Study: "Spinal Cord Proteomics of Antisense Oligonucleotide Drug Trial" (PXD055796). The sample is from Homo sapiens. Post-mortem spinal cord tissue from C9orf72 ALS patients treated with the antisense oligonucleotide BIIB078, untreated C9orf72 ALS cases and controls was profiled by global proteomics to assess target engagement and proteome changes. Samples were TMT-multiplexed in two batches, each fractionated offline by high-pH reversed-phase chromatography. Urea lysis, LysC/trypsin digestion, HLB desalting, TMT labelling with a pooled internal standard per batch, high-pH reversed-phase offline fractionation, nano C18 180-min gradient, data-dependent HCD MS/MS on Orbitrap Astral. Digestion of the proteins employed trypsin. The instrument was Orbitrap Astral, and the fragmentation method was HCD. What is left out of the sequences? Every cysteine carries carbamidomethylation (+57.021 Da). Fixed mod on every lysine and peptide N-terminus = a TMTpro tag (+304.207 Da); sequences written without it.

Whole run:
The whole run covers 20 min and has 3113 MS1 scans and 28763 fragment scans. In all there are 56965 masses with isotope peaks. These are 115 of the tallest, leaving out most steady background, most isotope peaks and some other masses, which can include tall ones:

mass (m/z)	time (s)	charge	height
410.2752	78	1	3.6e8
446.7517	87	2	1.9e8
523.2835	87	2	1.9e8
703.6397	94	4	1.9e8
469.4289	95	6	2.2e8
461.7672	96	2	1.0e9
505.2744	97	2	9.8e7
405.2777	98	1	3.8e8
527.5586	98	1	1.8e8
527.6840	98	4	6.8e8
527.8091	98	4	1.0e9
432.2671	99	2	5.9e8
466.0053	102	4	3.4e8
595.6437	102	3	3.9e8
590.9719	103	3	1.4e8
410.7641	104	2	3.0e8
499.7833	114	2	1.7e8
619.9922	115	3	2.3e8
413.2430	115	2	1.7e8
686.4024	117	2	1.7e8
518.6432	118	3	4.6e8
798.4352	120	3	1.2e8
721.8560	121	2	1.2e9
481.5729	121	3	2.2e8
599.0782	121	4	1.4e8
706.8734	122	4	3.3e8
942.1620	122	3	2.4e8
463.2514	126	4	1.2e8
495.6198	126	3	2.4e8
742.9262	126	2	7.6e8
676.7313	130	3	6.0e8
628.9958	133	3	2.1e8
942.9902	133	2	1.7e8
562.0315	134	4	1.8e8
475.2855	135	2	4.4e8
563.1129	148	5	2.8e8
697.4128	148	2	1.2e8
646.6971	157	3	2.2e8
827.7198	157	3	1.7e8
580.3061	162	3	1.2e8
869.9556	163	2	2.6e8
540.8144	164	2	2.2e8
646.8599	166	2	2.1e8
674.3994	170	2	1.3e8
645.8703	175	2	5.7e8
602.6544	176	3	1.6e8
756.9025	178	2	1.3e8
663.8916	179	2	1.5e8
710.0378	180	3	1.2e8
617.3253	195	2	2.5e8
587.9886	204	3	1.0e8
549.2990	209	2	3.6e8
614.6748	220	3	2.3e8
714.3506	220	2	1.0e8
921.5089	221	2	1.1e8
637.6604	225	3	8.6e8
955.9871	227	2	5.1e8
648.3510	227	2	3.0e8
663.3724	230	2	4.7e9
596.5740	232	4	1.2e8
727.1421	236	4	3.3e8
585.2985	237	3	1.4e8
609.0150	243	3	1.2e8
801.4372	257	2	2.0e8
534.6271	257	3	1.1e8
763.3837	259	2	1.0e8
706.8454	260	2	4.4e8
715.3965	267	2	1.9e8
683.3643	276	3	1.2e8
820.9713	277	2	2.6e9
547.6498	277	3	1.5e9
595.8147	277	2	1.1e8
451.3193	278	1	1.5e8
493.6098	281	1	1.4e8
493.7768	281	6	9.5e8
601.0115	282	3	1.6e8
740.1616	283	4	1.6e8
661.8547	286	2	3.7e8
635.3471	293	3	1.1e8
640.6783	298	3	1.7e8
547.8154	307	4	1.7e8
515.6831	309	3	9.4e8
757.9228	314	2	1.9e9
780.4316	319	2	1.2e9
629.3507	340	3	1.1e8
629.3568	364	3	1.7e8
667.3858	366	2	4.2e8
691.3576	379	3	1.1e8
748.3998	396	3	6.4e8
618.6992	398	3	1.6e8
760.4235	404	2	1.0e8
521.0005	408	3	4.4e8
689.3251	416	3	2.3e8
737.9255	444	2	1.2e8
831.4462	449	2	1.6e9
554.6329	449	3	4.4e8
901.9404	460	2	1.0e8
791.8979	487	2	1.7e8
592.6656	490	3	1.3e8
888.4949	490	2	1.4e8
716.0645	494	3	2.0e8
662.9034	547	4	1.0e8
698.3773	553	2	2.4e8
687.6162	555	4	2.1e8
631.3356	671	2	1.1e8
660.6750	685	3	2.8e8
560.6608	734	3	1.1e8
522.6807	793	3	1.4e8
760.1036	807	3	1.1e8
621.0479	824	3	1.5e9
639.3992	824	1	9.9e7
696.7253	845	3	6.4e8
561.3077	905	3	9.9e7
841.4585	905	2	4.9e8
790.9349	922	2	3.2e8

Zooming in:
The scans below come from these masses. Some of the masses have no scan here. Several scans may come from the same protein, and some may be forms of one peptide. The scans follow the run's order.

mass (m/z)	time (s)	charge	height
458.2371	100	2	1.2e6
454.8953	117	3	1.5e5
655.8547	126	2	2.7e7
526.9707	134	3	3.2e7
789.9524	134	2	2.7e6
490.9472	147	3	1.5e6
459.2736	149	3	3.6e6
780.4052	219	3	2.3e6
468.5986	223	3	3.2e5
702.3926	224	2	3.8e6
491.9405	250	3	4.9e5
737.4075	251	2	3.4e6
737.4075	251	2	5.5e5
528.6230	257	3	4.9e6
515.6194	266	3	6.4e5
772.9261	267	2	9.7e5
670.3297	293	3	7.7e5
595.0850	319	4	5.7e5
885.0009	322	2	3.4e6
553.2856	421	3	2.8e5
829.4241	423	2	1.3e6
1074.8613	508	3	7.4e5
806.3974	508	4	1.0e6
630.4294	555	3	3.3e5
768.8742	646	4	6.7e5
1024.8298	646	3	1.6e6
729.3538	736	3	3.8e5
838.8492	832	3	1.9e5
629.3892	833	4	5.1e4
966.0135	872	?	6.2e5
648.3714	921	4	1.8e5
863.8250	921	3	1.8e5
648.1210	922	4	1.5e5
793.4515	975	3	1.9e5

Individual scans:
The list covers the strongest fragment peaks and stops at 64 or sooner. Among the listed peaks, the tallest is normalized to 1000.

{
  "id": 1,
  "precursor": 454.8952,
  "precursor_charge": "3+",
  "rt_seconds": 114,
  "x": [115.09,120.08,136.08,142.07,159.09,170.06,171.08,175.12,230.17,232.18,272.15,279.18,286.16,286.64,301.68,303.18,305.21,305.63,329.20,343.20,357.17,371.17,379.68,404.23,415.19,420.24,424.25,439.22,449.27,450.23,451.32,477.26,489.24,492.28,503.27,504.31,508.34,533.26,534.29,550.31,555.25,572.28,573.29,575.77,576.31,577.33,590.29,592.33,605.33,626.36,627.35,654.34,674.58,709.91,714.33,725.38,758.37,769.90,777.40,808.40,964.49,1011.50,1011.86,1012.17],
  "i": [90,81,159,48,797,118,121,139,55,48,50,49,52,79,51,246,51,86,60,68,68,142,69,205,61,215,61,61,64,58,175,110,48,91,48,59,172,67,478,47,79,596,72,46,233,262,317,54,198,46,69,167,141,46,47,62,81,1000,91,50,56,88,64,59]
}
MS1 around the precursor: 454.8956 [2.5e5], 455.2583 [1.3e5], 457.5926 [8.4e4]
Sequences that fit: unknown

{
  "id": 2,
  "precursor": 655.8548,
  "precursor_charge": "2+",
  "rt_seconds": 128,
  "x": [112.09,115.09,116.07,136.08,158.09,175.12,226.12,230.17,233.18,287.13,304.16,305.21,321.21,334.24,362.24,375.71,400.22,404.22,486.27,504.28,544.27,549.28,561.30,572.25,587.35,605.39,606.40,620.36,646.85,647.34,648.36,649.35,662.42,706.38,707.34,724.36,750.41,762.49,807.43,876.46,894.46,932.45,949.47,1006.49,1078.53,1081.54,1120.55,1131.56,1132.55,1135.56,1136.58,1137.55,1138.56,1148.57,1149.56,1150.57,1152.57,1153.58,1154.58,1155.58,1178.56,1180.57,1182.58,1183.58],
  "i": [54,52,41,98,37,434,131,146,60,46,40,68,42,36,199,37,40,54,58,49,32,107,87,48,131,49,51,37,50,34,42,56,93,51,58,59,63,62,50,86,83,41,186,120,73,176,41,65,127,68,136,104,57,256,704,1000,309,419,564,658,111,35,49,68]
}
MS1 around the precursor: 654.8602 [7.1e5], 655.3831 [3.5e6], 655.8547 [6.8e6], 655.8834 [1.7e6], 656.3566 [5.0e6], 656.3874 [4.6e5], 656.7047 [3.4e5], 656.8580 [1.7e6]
Sequences that fit: {"GPQYGSLER": "99%"}
From: Protein kinase C and casein kinase substrate in neurons protein 1 (PACSIN1, Q9BY11)
Annotated peaks: 175.12 -> y_1, 304.16 -> y_2, 504.28 -> y_4, 561.30 -> y_5, 724.36 -> y_6, 949.47 -> y_8, 362.24 -> b_1, 587.35 -> b_3, 750.41 -> b_4, 807.43 -> b_5, 894.46 -> b_6, 1136.58 -> b_8, 158.09 -> y_1-NH3, 287.13 -> y_2-NH3, 400.22 -> y_3-NH3, 486.27 -> y_4-H2O, 544.27 -> y_5-NH3, 707.34 -> y_6-NH3, 932.45 -> y_8-NH3, 876.46 -> b_6-H2O, 334.24 -> a_1, 646.85 -> prec-H2O(2+), 647.34 -> prec-NH3(2+), 112.09 -> imm R-NH3, 136.08 -> imm Y, 305.21 -> cleaved tag

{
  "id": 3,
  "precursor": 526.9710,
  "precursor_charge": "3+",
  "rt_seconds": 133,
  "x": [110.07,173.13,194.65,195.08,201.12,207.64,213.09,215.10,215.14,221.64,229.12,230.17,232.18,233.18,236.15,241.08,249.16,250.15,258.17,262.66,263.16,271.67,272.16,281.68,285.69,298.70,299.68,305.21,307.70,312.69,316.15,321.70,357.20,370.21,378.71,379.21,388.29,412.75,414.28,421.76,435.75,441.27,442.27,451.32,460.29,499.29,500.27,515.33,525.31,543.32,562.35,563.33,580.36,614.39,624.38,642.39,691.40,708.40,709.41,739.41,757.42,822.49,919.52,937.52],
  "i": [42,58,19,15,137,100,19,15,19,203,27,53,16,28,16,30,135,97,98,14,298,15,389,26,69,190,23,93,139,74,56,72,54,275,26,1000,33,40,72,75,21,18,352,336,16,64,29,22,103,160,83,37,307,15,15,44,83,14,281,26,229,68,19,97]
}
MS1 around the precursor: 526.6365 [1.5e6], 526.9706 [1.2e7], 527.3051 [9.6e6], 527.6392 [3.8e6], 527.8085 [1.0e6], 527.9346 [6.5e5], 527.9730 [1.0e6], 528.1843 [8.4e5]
Sequences that fit: {"HTVDIEEK": "99%"}
From: Septin-5 (SEPTIN5, Q99719)
Annotated peaks: 451.32 -> y_1, 580.36 -> y_2, 709.41 -> y_3, 822.49 -> y_4, 937.52 -> y_5, 442.27 -> b_1, 221.64 -> b_1(2+), 543.32 -> b_2, 272.16 -> b_2(2+), 642.39 -> b_3, 321.70 -> b_3(2+), 757.42 -> b_4, 379.21 -> b_4(2+), 435.75 -> b_5(2+), 500.27 -> b_6(2+), 562.35 -> y_2-H2O, 281.68 -> y_2-H2O(2+), 691.40 -> y_3-H2O, 525.31 -> b_2-H2O, 263.16 -> b_2-H2O(2+), 624.38 -> b_3-H2O, 312.69 -> b_3-H2O(2+), 739.41 -> b_4-H2O, 370.21 -> b_4-H2O(2+), 414.28 -> a_1, 515.33 -> a_2, 614.39 -> a_3, 173.13 -> int TV-CO, 201.12 -> int TV, 215.10 -> int VD, 229.12 -> int DI, 316.15 -> int TVD, 110.07 -> imm H, 305.21 -> cleaved tag

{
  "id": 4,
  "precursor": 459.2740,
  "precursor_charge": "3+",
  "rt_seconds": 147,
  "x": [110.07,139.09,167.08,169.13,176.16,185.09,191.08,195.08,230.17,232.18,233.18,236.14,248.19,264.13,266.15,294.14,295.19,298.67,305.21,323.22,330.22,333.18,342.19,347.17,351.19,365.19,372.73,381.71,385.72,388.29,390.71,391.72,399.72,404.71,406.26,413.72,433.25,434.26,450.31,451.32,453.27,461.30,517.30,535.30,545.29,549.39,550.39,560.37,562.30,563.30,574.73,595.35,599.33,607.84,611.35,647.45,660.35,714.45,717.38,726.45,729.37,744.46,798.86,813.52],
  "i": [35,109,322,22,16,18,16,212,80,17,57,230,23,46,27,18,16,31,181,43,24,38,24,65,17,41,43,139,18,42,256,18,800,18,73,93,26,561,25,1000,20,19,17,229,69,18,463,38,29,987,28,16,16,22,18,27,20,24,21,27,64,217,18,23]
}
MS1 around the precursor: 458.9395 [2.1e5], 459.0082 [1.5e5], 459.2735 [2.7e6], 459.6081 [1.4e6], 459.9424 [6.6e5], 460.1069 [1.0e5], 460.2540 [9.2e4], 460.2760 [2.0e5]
Sequences that fit: {"EEPS[-18.0106]PVK": "90%"}
From: Microtubule-associated protein 1B (MAP1B, P46821)
Annotated peaks: 451.32 -> y_1, 550.39 -> y_2, 813.52 -> y_5, 434.26 -> b_1, 563.30 -> b_2, 660.35 -> b_3, 729.37 -> b_4, 545.29 -> b_2-H2O, 406.26 -> a_1, 535.30 -> a_2, 453.27 -> prec-H2O(3+), 139.09 -> int PS[-18.0106]-CO, 167.08 -> int PS[-18.0106], 264.13 -> int PS[-18.0106]P, 266.15 -> int S[-18.0106]PV, 305.21 -> cleaved tag

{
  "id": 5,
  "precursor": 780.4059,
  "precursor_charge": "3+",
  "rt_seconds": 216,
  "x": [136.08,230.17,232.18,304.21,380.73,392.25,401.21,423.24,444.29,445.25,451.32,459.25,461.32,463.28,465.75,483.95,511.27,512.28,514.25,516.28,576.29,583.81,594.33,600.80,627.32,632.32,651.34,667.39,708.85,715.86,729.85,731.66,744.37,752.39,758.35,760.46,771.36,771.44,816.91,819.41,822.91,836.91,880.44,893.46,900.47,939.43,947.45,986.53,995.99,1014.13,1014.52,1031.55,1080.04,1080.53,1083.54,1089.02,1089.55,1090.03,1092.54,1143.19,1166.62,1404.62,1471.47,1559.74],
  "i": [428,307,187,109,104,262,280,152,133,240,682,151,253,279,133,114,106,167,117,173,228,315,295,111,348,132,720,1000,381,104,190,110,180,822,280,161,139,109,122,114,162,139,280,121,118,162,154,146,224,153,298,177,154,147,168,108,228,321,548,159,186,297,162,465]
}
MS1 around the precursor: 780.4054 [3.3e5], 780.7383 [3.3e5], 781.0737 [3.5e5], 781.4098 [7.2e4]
Sequences that fit: {"RTPEEGGYSYDISEK": "99%"}
From: Microtubule-associated protein 1B (MAP1B, P46821)
Annotated peaks: 451.32 -> y_1, 667.39 -> y_3, 461.32 -> b_1, 459.25 -> b_5(2+), 1031.55 -> b_7, 516.28 -> b_7(2+), 1559.74 -> b_11, 836.91 -> b_12(2+), 880.44 -> b_13(2+), 771.44 -> b_4-NH3, 900.47 -> b_5-NH3, 1014.52 -> b_7-NH3, 632.32 -> b_9-H2O(2+), 771.36 -> b_11-H2O(2+), 136.08 -> imm Y

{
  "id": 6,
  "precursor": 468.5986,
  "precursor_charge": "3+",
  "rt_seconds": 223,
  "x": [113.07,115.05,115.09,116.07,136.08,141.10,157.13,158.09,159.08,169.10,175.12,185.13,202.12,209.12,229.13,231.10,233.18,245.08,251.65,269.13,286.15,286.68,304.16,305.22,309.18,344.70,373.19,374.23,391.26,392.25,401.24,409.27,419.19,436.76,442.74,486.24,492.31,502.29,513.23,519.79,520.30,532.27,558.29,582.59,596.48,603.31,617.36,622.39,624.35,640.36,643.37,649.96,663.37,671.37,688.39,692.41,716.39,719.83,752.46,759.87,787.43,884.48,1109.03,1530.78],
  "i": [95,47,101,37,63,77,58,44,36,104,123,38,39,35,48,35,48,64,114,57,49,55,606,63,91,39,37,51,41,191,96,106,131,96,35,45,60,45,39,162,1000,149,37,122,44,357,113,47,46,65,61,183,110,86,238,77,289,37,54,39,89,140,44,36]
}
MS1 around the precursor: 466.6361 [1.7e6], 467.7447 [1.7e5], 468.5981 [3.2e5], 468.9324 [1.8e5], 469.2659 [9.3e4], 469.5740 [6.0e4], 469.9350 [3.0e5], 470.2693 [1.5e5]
Sequences that fit: {"SQPALALDER": "99%"}
From: Microtubule-associated protein 1B (MAP1B, P46821)
Annotated peaks: 175.12 -> y_1, 304.16 -> y_2, 419.19 -> y_3, 532.27 -> y_4, 603.31 -> y_5, 716.39 -> y_6, 787.43 -> y_7, 884.48 -> y_8, 442.74 -> y_8(2+), 392.25 -> b_1, 520.30 -> b_2, 617.36 -> b_3, 688.39 -> b_4, 158.09 -> y_1-NH3, 286.15 -> y_2-H2O, 502.29 -> b_2-H2O, 671.37 -> b_4-NH3, 492.31 -> a_2, 141.10 -> int PA-CO, 157.13 -> int AL-CO, 169.10 -> int PA, 185.13 -> int AL, 245.08 -> int DE, 305.22 -> cleaved tag

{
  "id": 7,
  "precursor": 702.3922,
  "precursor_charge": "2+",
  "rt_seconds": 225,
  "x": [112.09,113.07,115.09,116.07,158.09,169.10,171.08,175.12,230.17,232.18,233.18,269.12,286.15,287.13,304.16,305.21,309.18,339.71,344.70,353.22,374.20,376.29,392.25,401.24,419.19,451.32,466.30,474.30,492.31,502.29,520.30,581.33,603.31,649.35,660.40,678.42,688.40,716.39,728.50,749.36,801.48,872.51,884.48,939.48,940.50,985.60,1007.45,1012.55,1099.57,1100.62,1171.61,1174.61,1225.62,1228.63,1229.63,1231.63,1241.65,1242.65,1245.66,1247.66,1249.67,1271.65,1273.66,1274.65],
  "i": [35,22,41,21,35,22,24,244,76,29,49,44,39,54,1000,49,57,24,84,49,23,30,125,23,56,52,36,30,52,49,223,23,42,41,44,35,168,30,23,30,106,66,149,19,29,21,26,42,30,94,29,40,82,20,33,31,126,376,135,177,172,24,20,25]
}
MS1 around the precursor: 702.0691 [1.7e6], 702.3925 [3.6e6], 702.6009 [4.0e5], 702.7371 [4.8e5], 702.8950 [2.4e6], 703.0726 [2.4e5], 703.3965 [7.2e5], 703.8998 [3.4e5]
The same neutral mass as scan 6, at another charge and at about the same time. Shared peaks include scan 6's b_2, b_4, y_1, y_2, y_3, y_5, y_6 and y_8.
Sequences that fit: {"SQPALALDER": "99%"}
From: Microtubule-associated protein 1B (MAP1B, P46821)
Annotated peaks: 175.12 -> y_1, 304.16 -> y_2, 419.19 -> y_3, 603.31 -> y_5, 716.39 -> y_6, 884.48 -> y_8, 1012.55 -> y_9, 392.25 -> b_1, 520.30 -> b_2, 688.40 -> b_4, 801.48 -> b_5, 872.51 -> b_6, 985.60 -> b_7, 1100.62 -> b_8, 158.09 -> y_1-NH3, 286.15 -> y_2-H2O, 287.13 -> y_2-NH3, 502.29 -> b_2-H2O, 492.31 -> a_2, 660.40 -> a_4, 169.10 -> int PA, 353.22 -> int PALA, 466.30 -> int PALAL, 581.33 -> int PALALD, 112.09 -> imm R-NH3, 305.21 -> cleaved tag

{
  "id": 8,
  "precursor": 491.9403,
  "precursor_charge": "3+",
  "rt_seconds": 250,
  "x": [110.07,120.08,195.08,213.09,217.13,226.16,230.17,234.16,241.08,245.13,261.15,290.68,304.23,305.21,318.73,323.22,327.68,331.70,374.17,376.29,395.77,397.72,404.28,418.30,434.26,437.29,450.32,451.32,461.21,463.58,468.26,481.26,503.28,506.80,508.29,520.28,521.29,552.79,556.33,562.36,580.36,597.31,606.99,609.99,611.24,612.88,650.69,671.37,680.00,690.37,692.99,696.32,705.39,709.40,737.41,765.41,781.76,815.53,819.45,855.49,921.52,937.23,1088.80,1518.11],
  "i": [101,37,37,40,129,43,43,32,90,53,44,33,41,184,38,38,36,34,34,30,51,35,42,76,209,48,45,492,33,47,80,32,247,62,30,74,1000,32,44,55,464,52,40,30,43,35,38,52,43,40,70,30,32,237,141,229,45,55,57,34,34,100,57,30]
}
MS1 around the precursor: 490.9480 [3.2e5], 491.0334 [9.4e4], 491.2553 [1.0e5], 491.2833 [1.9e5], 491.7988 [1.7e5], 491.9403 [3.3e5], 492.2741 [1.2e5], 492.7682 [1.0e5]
Sequences that fit: {"ESPFEEK": "95%"}
From: Microtubule-associated protein 1B (MAP1B, P46821)
Annotated peaks: 451.32 -> y_1, 226.16 -> y_1(2+), 580.36 -> y_2, 290.68 -> y_2(2+), 709.40 -> y_3, 434.26 -> b_1, 521.29 -> b_2, 765.41 -> b_4, 468.26 -> y_5-H2O(2+), 503.28 -> b_2-H2O, 737.41 -> a_4, 217.13 -> int PF-CO, 245.13 -> int PF, 374.17 -> int PFE, 120.08 -> imm F, 305.21 -> cleaved tag

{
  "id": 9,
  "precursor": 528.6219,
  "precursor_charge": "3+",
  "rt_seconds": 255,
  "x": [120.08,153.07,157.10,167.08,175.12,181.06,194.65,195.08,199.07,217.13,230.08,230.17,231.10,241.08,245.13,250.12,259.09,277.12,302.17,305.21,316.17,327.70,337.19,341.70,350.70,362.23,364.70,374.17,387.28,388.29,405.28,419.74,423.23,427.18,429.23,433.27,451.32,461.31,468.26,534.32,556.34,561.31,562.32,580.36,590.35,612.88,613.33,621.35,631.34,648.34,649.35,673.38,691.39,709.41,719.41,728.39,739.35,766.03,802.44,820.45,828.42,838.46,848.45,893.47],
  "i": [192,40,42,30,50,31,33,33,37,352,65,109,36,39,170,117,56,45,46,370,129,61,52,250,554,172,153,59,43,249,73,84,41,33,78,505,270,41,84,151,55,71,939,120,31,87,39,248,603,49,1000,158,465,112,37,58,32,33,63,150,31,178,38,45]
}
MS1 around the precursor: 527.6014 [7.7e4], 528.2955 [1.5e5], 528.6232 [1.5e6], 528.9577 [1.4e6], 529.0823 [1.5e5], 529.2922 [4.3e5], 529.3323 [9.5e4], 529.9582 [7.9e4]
Sequences that fit: {"GAESPFE[-18.0106]EK": "90%"}
From: Microtubule-associated protein 1B (MAP1B, P46821)
Annotated peaks: 451.32 -> y_1, 580.36 -> y_2, 691.39 -> y_3, 838.46 -> y_4, 419.74 -> y_4(2+), 468.26 -> y_5(2+), 362.23 -> b_1, 433.27 -> b_2, 562.32 -> b_3, 649.35 -> b_4, 893.47 -> b_6, 673.38 -> y_3-H2O, 337.19 -> y_3-H2O(2+), 820.45 -> y_4-H2O, 631.34 -> b_4-H2O, 728.39 -> b_5-H2O, 405.28 -> a_2, 534.32 -> a_3, 621.35 -> a_4, 217.13 -> int PF-CO, 241.08 -> int E[-18.0106]E, 245.13 -> int PF, 120.08 -> imm F, 305.21 -> cleaved tag

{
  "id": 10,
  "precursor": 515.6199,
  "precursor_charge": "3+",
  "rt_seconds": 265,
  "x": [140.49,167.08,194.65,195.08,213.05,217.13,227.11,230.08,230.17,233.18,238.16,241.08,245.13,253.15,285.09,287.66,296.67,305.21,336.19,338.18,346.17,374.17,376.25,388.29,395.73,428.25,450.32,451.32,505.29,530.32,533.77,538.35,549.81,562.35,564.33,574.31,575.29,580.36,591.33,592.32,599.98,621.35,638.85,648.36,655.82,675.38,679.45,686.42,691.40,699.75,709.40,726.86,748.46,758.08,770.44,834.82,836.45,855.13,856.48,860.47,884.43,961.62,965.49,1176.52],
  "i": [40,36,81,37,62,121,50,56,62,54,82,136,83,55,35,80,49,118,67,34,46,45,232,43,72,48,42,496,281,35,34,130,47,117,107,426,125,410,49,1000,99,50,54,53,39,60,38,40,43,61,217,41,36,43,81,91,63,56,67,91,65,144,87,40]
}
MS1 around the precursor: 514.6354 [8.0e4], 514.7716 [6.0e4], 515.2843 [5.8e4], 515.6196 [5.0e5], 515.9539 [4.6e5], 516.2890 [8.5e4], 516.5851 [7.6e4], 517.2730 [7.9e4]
Relative to scan 8, the neutral mass is about 71.04 Da heavier. The peaks in common include that scan's y_1, y_2 and y_3. Shifted by that mass: scan 8's b_1 to 505.29 (b_2 here), b_2 to 592.32 (b_3 here), b_4 to 836.45 (b_5 here).
Sequences that fit: {"AESPFEEK": "99%"}
From: Microtubule-associated protein 1B (MAP1B, P46821)
Annotated peaks: 451.32 -> y_1, 580.36 -> y_2, 709.40 -> y_3, 856.48 -> y_4, 376.25 -> b_1, 505.29 -> b_2, 592.32 -> b_3, 836.45 -> b_5, 965.49 -> b_6, 562.35 -> y_2-H2O, 691.40 -> y_3-H2O, 574.31 -> b_3-H2O, 564.33 -> a_3, 217.13 -> int PF-CO, 245.13 -> int PF, 374.17 -> int PFE, 305.21 -> cleaved tag

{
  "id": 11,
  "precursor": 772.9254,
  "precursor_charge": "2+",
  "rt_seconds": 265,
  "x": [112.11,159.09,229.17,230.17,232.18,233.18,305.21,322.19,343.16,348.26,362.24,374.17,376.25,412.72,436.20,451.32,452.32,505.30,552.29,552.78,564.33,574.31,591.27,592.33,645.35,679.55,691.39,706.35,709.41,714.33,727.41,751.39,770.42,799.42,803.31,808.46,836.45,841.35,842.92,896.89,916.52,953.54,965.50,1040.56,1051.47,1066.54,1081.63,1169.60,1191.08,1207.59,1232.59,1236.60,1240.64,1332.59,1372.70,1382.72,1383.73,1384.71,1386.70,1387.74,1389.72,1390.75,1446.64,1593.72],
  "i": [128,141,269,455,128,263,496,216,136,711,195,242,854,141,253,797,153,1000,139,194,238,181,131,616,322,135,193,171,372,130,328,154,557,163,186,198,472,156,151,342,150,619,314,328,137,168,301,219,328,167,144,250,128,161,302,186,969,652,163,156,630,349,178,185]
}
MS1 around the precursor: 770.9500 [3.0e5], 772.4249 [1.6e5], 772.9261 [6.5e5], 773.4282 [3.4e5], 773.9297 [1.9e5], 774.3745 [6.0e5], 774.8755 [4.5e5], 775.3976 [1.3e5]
Same neutral mass as scan 10, at another charge and at about the same time. Shared peaks include that scan's b_1, b_2, b_3, b_5, b_6, y_1 and y_3.
Sequences that fit: {"AESPFEEK": "99%"}
From: Microtubule-associated protein 1B (MAP1B, P46821)
Annotated peaks: 451.32 -> y_1, 709.41 -> y_3, 953.54 -> y_5, 1040.56 -> y_6, 1169.60 -> y_7, 376.25 -> b_1, 505.30 -> b_2, 592.33 -> b_3, 836.45 -> b_5, 965.50 -> b_6, 691.39 -> y_3-H2O, 574.31 -> b_3-H2O, 348.26 -> a_1, 564.33 -> a_3, 808.46 -> a_5, 374.17 -> int PFE, 305.21 -> cleaved tag

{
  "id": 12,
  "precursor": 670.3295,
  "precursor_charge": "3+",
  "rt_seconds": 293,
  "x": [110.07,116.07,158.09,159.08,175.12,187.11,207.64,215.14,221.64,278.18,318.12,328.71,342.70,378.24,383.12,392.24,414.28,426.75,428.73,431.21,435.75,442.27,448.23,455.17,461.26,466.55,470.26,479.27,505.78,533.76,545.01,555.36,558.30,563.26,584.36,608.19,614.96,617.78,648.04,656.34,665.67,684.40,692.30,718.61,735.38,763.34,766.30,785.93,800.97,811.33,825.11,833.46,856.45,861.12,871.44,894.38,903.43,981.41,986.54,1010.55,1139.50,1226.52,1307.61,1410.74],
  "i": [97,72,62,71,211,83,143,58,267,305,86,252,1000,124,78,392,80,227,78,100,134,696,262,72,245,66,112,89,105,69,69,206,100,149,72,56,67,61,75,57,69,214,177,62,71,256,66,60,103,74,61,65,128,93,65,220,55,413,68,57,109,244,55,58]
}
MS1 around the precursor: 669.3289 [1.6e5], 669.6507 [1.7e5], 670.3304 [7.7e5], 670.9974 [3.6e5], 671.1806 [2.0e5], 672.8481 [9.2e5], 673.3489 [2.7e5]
Sequences that fit: {"HLEVSSASMAEDLCR": "99%"}
From: GRIP1-associated protein 1 (GRIPAP1, Q4V328)
Annotated peaks: 175.12 -> y_1, 448.23 -> y_3, 563.26 -> y_4, 692.30 -> y_5, 763.34 -> y_6, 894.38 -> y_7, 981.41 -> y_8, 1139.50 -> y_10, 1226.52 -> y_11, 442.27 -> b_1, 221.64 -> b_1(2+), 555.36 -> b_2, 278.18 -> b_2(2+), 684.40 -> b_3, 342.70 -> b_3(2+), 392.24 -> b_4(2+), 435.75 -> b_5(2+), 479.27 -> b_6(2+), 558.30 -> b_8(2+), 158.09 -> y_1-NH3, 318.12 -> y_2-NH3, 431.21 -> y_3-NH3, 426.75 -> b_5-H2O(2+), 470.26 -> b_6-H2O(2+), 1010.55 -> b_7-H2O, 505.78 -> b_7-H2O(2+), 414.28 -> a_1, 187.11 -> int VS, 110.07 -> imm H

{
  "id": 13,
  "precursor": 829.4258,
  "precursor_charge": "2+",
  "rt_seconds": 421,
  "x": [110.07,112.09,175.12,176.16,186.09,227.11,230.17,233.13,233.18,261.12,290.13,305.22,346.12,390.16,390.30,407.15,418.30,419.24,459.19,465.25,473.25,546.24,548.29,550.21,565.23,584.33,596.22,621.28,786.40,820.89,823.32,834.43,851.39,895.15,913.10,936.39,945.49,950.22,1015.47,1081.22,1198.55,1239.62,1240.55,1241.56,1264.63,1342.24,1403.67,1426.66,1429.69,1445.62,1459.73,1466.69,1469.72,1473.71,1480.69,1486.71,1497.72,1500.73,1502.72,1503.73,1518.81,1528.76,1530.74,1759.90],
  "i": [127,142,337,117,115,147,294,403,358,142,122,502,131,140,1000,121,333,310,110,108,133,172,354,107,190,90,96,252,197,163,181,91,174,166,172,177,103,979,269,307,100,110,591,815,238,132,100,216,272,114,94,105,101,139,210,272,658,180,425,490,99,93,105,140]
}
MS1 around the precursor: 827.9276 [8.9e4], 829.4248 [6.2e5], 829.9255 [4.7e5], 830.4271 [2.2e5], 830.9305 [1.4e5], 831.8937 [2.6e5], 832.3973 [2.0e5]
Sequences that fit: {"LPEYSSEEIMR": "99%"}
From: E3 ubiquitin-protein ligase HECTD1 (HECTD1, Q9ULT8)
Annotated peaks: 175.12 -> y_1, 419.24 -> y_3, 548.29 -> y_4, 851.39 -> y_7, 1240.55 -> y_10, 418.30 -> b_1, 390.30 -> a_1, 346.12 -> int SEE, 390.16 -> int PEY, 112.09 -> imm R-NH3, 1241.56 -> y_10 isotope

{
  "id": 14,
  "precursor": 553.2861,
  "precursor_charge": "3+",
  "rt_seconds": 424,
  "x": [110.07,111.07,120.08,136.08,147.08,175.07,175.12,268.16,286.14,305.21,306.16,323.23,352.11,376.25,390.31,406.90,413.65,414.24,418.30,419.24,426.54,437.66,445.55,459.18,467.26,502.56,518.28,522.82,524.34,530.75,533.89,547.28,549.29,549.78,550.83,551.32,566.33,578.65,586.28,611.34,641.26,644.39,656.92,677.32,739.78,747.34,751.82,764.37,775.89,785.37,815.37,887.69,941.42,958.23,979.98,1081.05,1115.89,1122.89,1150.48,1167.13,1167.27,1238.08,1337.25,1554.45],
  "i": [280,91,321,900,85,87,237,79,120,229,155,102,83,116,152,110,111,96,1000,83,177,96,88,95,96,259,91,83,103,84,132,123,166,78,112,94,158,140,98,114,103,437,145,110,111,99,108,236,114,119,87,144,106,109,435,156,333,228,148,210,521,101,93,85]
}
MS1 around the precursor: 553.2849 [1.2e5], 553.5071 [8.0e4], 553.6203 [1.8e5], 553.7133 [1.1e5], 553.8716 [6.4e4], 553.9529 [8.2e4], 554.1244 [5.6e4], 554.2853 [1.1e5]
The same neutral mass as scan 13, in a different charge state and at about the same time. Shared peaks include scan 13's b_1, y_1 and y_3.
Sequences that fit: {"LPEYSSEEIMR": "99%"}
From: E3 ubiquitin-protein ligase HECTD1 (HECTD1, Q9ULT8)
Annotated peaks: 175.12 -> y_1, 306.16 -> y_2, 419.24 -> y_3, 677.32 -> y_5, 418.30 -> b_1, 644.39 -> b_3, 747.34 -> y_6-NH3, 390.31 -> a_1, 547.28 -> prec-H2O(3+), 136.08 -> imm Y, 305.21 -> cleaved tag

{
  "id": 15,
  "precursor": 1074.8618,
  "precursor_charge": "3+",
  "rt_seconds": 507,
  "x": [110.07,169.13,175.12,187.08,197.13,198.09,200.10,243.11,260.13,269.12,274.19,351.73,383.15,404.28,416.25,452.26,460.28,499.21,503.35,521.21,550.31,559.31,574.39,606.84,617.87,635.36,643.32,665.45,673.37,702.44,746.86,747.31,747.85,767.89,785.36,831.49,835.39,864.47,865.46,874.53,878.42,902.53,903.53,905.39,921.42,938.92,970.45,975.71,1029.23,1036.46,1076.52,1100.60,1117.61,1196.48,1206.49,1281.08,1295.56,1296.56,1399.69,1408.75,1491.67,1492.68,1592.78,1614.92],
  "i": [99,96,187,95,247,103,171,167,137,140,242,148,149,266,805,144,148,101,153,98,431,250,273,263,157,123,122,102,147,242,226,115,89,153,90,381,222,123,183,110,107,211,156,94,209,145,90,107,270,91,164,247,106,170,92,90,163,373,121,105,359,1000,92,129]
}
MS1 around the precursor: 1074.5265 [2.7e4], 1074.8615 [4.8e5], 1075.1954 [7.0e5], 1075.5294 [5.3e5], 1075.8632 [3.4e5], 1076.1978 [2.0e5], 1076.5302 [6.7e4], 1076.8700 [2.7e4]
Sequences that fit: {"VVAQEAQSLGGQCVPVVCDSSQESEVR": "99%"}
From: Dehydrogenase/reductase SDR family member 1 (DHRS1, Q96LJ7)
Annotated peaks: 175.12 -> y_1, 274.19 -> y_2, 921.42 -> y_8, 1036.46 -> y_9, 1196.48 -> y_10, 1295.56 -> y_11, 1491.67 -> y_13, 404.28 -> b_1, 503.35 -> b_2, 574.39 -> b_3, 702.44 -> b_4, 831.49 -> b_5, 902.53 -> b_6, 1117.61 -> b_8, 1100.60 -> b_8-NH3, 874.53 -> a_6, 243.11 -> int GGQ

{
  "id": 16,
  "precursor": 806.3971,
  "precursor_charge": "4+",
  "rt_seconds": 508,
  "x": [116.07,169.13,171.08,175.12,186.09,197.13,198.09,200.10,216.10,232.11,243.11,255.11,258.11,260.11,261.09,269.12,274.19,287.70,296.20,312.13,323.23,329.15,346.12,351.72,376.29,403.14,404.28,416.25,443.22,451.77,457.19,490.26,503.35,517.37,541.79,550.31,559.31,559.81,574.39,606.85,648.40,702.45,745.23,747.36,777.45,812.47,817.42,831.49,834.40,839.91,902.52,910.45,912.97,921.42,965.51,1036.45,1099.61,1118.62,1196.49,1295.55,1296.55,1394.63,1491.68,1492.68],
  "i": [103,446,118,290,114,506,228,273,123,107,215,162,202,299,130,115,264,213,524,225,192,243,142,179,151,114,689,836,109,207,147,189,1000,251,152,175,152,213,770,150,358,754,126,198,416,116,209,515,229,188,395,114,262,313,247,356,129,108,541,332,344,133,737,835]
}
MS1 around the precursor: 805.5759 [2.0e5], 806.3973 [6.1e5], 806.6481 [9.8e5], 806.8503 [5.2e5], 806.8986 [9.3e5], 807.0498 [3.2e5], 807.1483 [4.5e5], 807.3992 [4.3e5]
Same neutral mass as scan 15, in a different charge state and at about the same time. Recurring here: scan 15's b_6, y_1, y_2, y_8, y_9, y_10, y_11 and y_13.
Sequences that fit: {"VVAQEAQSLGGQCVPVVCDSSQESEVR": "99%"}
From: Dehydrogenase/reductase SDR family member 1 (DHRS1, Q96LJ7)
Annotated peaks: 175.12 -> y_1, 274.19 -> y_2, 490.26 -> y_4, 747.36 -> y_6, 834.40 -> y_7, 921.42 -> y_8, 1036.45 -> y_9, 1196.49 -> y_10, 1295.55 -> y_11, 1394.63 -> y_12, 1491.68 -> y_13, 404.28 -> b_1, 503.35 -> b_2, 574.39 -> b_3, 702.45 -> b_4, 831.49 -> b_5, 902.52 -> b_6, 1099.61 -> b_8-H2O, 376.29 -> a_1, 169.13 -> int VP-CO, 186.09 -> int GQ, 197.13 -> int VP, 198.09 -> int QS-H2O, 200.10 -> int AQ, 216.10 -> int QS, 232.11 -> int CV-CO, 243.11 -> int GGQ, 258.11 -> int QE, 260.11 -> int CV, 296.20 -> int VPV, 329.15 -> int AQE, 346.12 -> int GQC, 403.14 -> int GGQC, 1296.55 -> y_11 isotope, 1492.68 -> y_13 isotope

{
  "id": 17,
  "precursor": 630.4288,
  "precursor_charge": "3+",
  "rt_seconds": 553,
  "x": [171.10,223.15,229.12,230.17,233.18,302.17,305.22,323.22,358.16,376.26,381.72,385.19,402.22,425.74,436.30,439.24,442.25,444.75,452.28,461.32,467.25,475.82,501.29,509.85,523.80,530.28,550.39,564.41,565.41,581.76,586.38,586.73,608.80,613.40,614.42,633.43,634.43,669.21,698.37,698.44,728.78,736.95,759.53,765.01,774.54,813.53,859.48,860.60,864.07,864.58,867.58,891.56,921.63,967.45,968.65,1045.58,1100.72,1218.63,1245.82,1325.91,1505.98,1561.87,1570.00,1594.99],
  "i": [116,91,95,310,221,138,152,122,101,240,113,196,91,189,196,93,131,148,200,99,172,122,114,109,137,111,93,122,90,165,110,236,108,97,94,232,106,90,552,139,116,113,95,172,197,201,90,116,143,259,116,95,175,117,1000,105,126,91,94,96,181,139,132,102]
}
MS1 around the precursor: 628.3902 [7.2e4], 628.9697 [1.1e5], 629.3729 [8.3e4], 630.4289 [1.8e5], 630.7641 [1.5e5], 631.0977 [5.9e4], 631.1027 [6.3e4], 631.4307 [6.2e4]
Sequences that fit: {"ALKPPPIKL": "95%"}
From: X-ray repair cross-complementing protein 6 (XRCC6, P12956)
Annotated peaks: 564.41 -> y_2, 774.54 -> y_4, 436.30 -> y_5(2+), 968.65 -> y_6, 376.26 -> b_1, 921.63 -> b_3, 461.32 -> b_3(2+), 509.85 -> b_4(2+), 1325.91 -> b_7

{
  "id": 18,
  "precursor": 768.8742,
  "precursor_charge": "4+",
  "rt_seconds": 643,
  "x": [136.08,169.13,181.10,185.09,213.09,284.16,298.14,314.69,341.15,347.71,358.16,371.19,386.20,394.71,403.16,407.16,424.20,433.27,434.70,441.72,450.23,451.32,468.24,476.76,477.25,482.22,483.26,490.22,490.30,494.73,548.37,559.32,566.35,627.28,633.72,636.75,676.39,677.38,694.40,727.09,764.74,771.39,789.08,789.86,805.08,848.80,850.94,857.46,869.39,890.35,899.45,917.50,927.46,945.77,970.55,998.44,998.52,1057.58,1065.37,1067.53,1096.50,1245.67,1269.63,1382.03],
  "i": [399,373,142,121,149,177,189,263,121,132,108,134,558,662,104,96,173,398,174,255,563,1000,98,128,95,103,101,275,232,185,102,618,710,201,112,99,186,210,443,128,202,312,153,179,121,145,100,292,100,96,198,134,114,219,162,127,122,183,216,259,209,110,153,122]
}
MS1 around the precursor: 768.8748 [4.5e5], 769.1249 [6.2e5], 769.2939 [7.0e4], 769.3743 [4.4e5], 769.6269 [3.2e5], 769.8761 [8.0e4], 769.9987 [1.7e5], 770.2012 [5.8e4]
Sequences that fit: {"QGS[+79.9663]PDQVSPVSEMTSTSLYQDK": "99%"}
From: Microtubule-associated protein 1B (MAP1B, P46821)
Annotated peaks: 451.32 -> y_1, 566.35 -> y_2, 694.40 -> y_3, 347.71 -> y_3(2+), 857.46 -> y_4, 970.55 -> y_5, 1057.58 -> y_6, 1245.67 -> y_8, 433.27 -> b_1, 490.30 -> b_2, 869.39 -> b_5, 1096.50 -> b_7, 676.39 -> y_3-H2O, 677.38 -> y_3-NH3, 559.32 -> b_3-H3PO4, 771.39 -> b_5-H3PO4, 899.45 -> b_6-H3PO4, 998.52 -> b_7-H3PO4, 185.09 -> int SP, 213.09 -> int PD, 284.16 -> int VSP, 341.15 -> int PDQ, 371.19 -> int SPVS, 407.16 -> int YQD, 136.08 -> imm Y

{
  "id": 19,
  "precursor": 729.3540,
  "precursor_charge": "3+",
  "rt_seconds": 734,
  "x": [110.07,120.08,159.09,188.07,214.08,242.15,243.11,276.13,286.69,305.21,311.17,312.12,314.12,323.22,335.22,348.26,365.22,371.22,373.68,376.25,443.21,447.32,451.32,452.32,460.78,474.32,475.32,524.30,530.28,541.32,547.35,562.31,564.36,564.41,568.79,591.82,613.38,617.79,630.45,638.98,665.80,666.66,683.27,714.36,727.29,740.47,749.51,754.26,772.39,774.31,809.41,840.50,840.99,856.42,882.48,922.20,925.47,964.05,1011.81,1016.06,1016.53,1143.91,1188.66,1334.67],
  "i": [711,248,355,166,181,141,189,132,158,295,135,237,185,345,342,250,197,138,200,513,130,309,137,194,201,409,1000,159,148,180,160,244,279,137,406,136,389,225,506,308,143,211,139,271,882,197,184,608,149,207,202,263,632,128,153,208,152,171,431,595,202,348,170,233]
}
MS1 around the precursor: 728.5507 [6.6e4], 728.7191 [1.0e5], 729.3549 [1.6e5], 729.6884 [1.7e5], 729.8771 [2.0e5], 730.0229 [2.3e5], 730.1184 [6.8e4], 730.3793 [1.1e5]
Sequences that fit: {"AVPPAVPTDDGWDNQNW": "60%"}
From: ADP-ribosylation factor GTPase-activating protein 1 (ARFGAP1, Q8N6T3), if the peptide is right
Annotated peaks: 376.25 -> b_1, 475.32 -> b_2, 740.47 -> b_5, 348.26 -> a_1, 447.32 -> a_2, 159.09 -> imm W, 305.21 -> cleaved tag

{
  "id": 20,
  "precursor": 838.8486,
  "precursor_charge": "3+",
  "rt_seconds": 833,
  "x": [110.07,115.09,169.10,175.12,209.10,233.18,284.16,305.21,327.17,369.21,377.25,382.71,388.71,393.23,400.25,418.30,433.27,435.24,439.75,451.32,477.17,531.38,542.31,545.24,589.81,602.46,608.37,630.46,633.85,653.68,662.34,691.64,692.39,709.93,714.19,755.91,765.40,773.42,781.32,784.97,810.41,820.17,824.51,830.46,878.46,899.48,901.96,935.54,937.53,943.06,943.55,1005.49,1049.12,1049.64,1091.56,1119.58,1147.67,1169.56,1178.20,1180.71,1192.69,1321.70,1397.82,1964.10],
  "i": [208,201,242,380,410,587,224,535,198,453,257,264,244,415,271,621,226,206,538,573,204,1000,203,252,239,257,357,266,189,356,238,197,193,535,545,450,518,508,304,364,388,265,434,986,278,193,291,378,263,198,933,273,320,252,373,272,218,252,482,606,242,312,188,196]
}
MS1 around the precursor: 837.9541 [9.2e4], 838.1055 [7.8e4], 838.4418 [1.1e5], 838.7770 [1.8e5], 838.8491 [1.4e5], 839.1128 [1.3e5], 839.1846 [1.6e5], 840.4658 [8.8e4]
Sequences that fit: {"LLVPPLCIRPSVVSDLK": "90%"}
From: DNA-directed RNA polymerase III subunit RPC1 (POLR3A, O14802)
Annotated peaks: 451.32 -> y_1, 433.27 -> y_5(2+), 943.06 -> y_14(2+), 1049.12 -> y_16(2+), 418.30 -> b_1, 531.38 -> b_2, 630.46 -> b_3, 602.46 -> a_3, 305.21 -> cleaved tag

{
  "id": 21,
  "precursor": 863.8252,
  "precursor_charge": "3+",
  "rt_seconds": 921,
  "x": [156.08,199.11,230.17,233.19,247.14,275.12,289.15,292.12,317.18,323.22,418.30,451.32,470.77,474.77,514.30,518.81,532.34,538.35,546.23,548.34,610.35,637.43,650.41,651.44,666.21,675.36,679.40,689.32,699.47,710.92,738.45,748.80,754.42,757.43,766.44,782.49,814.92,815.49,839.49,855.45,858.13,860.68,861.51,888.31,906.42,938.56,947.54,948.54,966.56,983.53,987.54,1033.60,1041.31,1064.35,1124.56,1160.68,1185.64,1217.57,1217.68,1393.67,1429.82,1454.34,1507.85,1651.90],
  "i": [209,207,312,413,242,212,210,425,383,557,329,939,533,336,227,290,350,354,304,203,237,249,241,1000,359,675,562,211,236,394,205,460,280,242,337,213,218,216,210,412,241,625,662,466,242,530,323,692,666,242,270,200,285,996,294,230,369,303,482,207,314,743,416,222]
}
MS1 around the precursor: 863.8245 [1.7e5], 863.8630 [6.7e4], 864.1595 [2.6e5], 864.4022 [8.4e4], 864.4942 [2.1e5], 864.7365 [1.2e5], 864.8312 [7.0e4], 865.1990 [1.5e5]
Sequences that fit: {"LNFSISPPTFVSGVGMLSK": "99%"}
From: Very large A-kinase anchor protein (CRYBG3, Q68DQ2)
Annotated peaks: 451.32 -> y_1, 538.35 -> y_2, 651.44 -> y_3, 839.49 -> y_5, 938.56 -> y_6, 1429.82 -> y_11, 418.30 -> b_1, 532.34 -> b_2, 679.40 -> b_3, 766.44 -> b_4, 966.56 -> b_6, 1160.68 -> b_8, 1507.85 -> b_11, 1651.90 -> b_13, 947.54 -> y_16-NH3(2+), 861.51 -> b_5-H2O, 948.54 -> b_6-H2O, 738.45 -> a_4

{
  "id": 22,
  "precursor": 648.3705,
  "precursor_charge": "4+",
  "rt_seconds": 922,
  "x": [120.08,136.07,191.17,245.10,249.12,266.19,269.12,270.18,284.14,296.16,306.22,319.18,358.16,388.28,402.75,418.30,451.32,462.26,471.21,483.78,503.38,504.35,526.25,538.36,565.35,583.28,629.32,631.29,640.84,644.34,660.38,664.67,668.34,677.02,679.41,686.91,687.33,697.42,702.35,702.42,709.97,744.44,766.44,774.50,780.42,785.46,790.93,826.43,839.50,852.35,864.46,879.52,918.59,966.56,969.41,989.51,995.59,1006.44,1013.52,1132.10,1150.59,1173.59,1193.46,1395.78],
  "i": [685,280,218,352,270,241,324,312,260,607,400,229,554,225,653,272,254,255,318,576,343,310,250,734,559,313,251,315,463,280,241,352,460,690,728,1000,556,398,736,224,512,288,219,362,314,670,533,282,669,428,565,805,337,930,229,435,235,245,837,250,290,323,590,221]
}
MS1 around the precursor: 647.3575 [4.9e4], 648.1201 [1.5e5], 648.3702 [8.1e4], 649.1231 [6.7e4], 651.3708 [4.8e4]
Sequences that fit: {"LNFSISPPTFVSGVGMLSK at M+1": "99%"}
From: Very large A-kinase anchor protein (CRYBG3, Q68DQ2)
Annotated peaks: 451.32 -> y_1, 538.36 -> y_2, 839.50 -> y_5, 995.59 -> y_7, 418.30 -> b_1, 679.41 -> b_3, 766.44 -> b_4, 879.52 -> b_5, 966.56 -> b_6, 504.35 -> a_2, 296.16 -> int PPT, 629.32 -> int PPTFVS, 120.08 -> imm F

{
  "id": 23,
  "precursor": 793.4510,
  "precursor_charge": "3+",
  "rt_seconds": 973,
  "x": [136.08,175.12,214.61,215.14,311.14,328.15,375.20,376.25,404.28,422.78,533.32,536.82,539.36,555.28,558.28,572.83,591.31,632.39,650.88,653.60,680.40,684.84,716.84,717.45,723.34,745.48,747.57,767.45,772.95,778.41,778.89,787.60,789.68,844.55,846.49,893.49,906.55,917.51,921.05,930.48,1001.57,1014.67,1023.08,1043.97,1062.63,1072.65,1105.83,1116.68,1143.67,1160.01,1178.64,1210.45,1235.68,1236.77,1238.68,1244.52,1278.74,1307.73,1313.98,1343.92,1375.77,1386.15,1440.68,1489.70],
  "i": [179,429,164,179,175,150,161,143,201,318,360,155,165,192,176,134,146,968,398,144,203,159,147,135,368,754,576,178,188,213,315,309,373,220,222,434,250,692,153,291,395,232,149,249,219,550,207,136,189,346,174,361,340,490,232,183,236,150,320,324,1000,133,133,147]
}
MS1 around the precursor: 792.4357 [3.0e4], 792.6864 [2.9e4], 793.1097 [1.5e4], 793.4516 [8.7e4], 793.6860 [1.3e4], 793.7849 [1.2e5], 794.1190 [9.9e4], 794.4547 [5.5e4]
Sequences that fit: {"LDVLVNNAYAGVQTILNTR": "99%"}
From: Dehydrogenase/reductase SDR family member 1 (DHRS1, Q96LJ7)
Annotated peaks: 175.12 -> y_1, 1001.57 -> y_9, 536.82 -> y_10(2+), 1235.68 -> y_11, 533.32 -> b_2, 632.39 -> b_3, 745.48 -> b_4, 844.55 -> b_5, 1072.65 -> b_7, 1143.67 -> b_8, 136.08 -> imm Y

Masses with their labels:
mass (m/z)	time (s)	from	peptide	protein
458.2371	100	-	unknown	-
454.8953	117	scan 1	unknown	-
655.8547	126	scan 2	GPQYGSLER	PACSIN1
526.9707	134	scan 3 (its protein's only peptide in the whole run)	HTVDIEEK	SEPTIN5 (rests on one peptide)
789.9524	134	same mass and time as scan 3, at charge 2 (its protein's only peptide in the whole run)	HTVDIEEK	SEPTIN5 (rests on one peptide)
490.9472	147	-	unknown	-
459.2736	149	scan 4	EEPS[-18.0106]PVK	MAP1B
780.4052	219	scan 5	RTPEEGGYSYDISEK	MAP1B
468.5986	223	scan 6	SQPALALDER	MAP1B
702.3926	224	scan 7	SQPALALDER	MAP1B
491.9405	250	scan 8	ESPFEEK	MAP1B
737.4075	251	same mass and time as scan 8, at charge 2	ESPFEEK	MAP1B
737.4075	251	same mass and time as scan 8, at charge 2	ESPFEEK	MAP1B
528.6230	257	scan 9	GAESPFE[-18.0106]EK	MAP1B
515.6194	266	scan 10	AESPFEEK	MAP1B
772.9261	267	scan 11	AESPFEEK	MAP1B
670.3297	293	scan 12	HLEVSSASMAEDLCR	GRIPAP1
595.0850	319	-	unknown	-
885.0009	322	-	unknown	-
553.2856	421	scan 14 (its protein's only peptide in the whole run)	LPEYSSEEIMR	HECTD1 (rests on one peptide)
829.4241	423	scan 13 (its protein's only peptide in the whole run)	LPEYSSEEIMR	HECTD1 (rests on one peptide)
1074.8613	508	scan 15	VVAQEAQSLGGQCVPVVCDSSQESEVR	DHRS1
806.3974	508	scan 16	VVAQEAQSLGGQCVPVVCDSSQESEVR	DHRS1
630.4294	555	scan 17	ALKPPPIKL	XRCC6
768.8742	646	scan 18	QGS[+79.9663]PDQVSPVSEMTSTSLYQDK	MAP1B
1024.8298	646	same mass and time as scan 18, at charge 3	QGS[+79.9663]PDQVSPVSEMTSTSLYQDK	MAP1B
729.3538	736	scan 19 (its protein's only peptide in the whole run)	AVPPAVPTDDGWDNQNW (uncertain)	ARFGAP1, if the peptide is right (rests on one peptide)
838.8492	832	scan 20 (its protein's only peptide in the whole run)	LLVPPLCIRPSVVSDLK	POLR3A (rests on one peptide)
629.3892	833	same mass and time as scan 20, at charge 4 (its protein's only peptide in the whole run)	LLVPPLCIRPSVVSDLK	POLR3A (rests on one peptide)
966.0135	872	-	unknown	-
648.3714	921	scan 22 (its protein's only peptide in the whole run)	LNFSISPPTFVSGVGMLSK at M+1	CRYBG3 (rests on one peptide)
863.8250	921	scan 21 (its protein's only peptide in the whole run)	LNFSISPPTFVSGVGMLSK	CRYBG3 (rests on one peptide)
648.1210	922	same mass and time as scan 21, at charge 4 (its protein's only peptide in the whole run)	LNFSISPPTFVSGVGMLSK	CRYBG3 (rests on one peptide)
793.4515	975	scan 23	LDVLVNNAYAGVQTILNTR	DHRS1

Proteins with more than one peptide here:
- Scans 4, 5, 6, 7, 8, 9, 10, 11 and 18: 7 peptides of Microtubule-associated protein 1B (MAP1B, P46821). These scans cover residues 611-617, 1424-1432, 1436-1457, 1486-1495 and 1948-1962 of its 2468 residues.
- Scans 15, 16 and 23: 2 peptides of Dehydrogenase/reductase SDR family member 1 (DHRS1, Q96LJ7). These scans cover residues 46-72 and 86-104 of its 313 residues.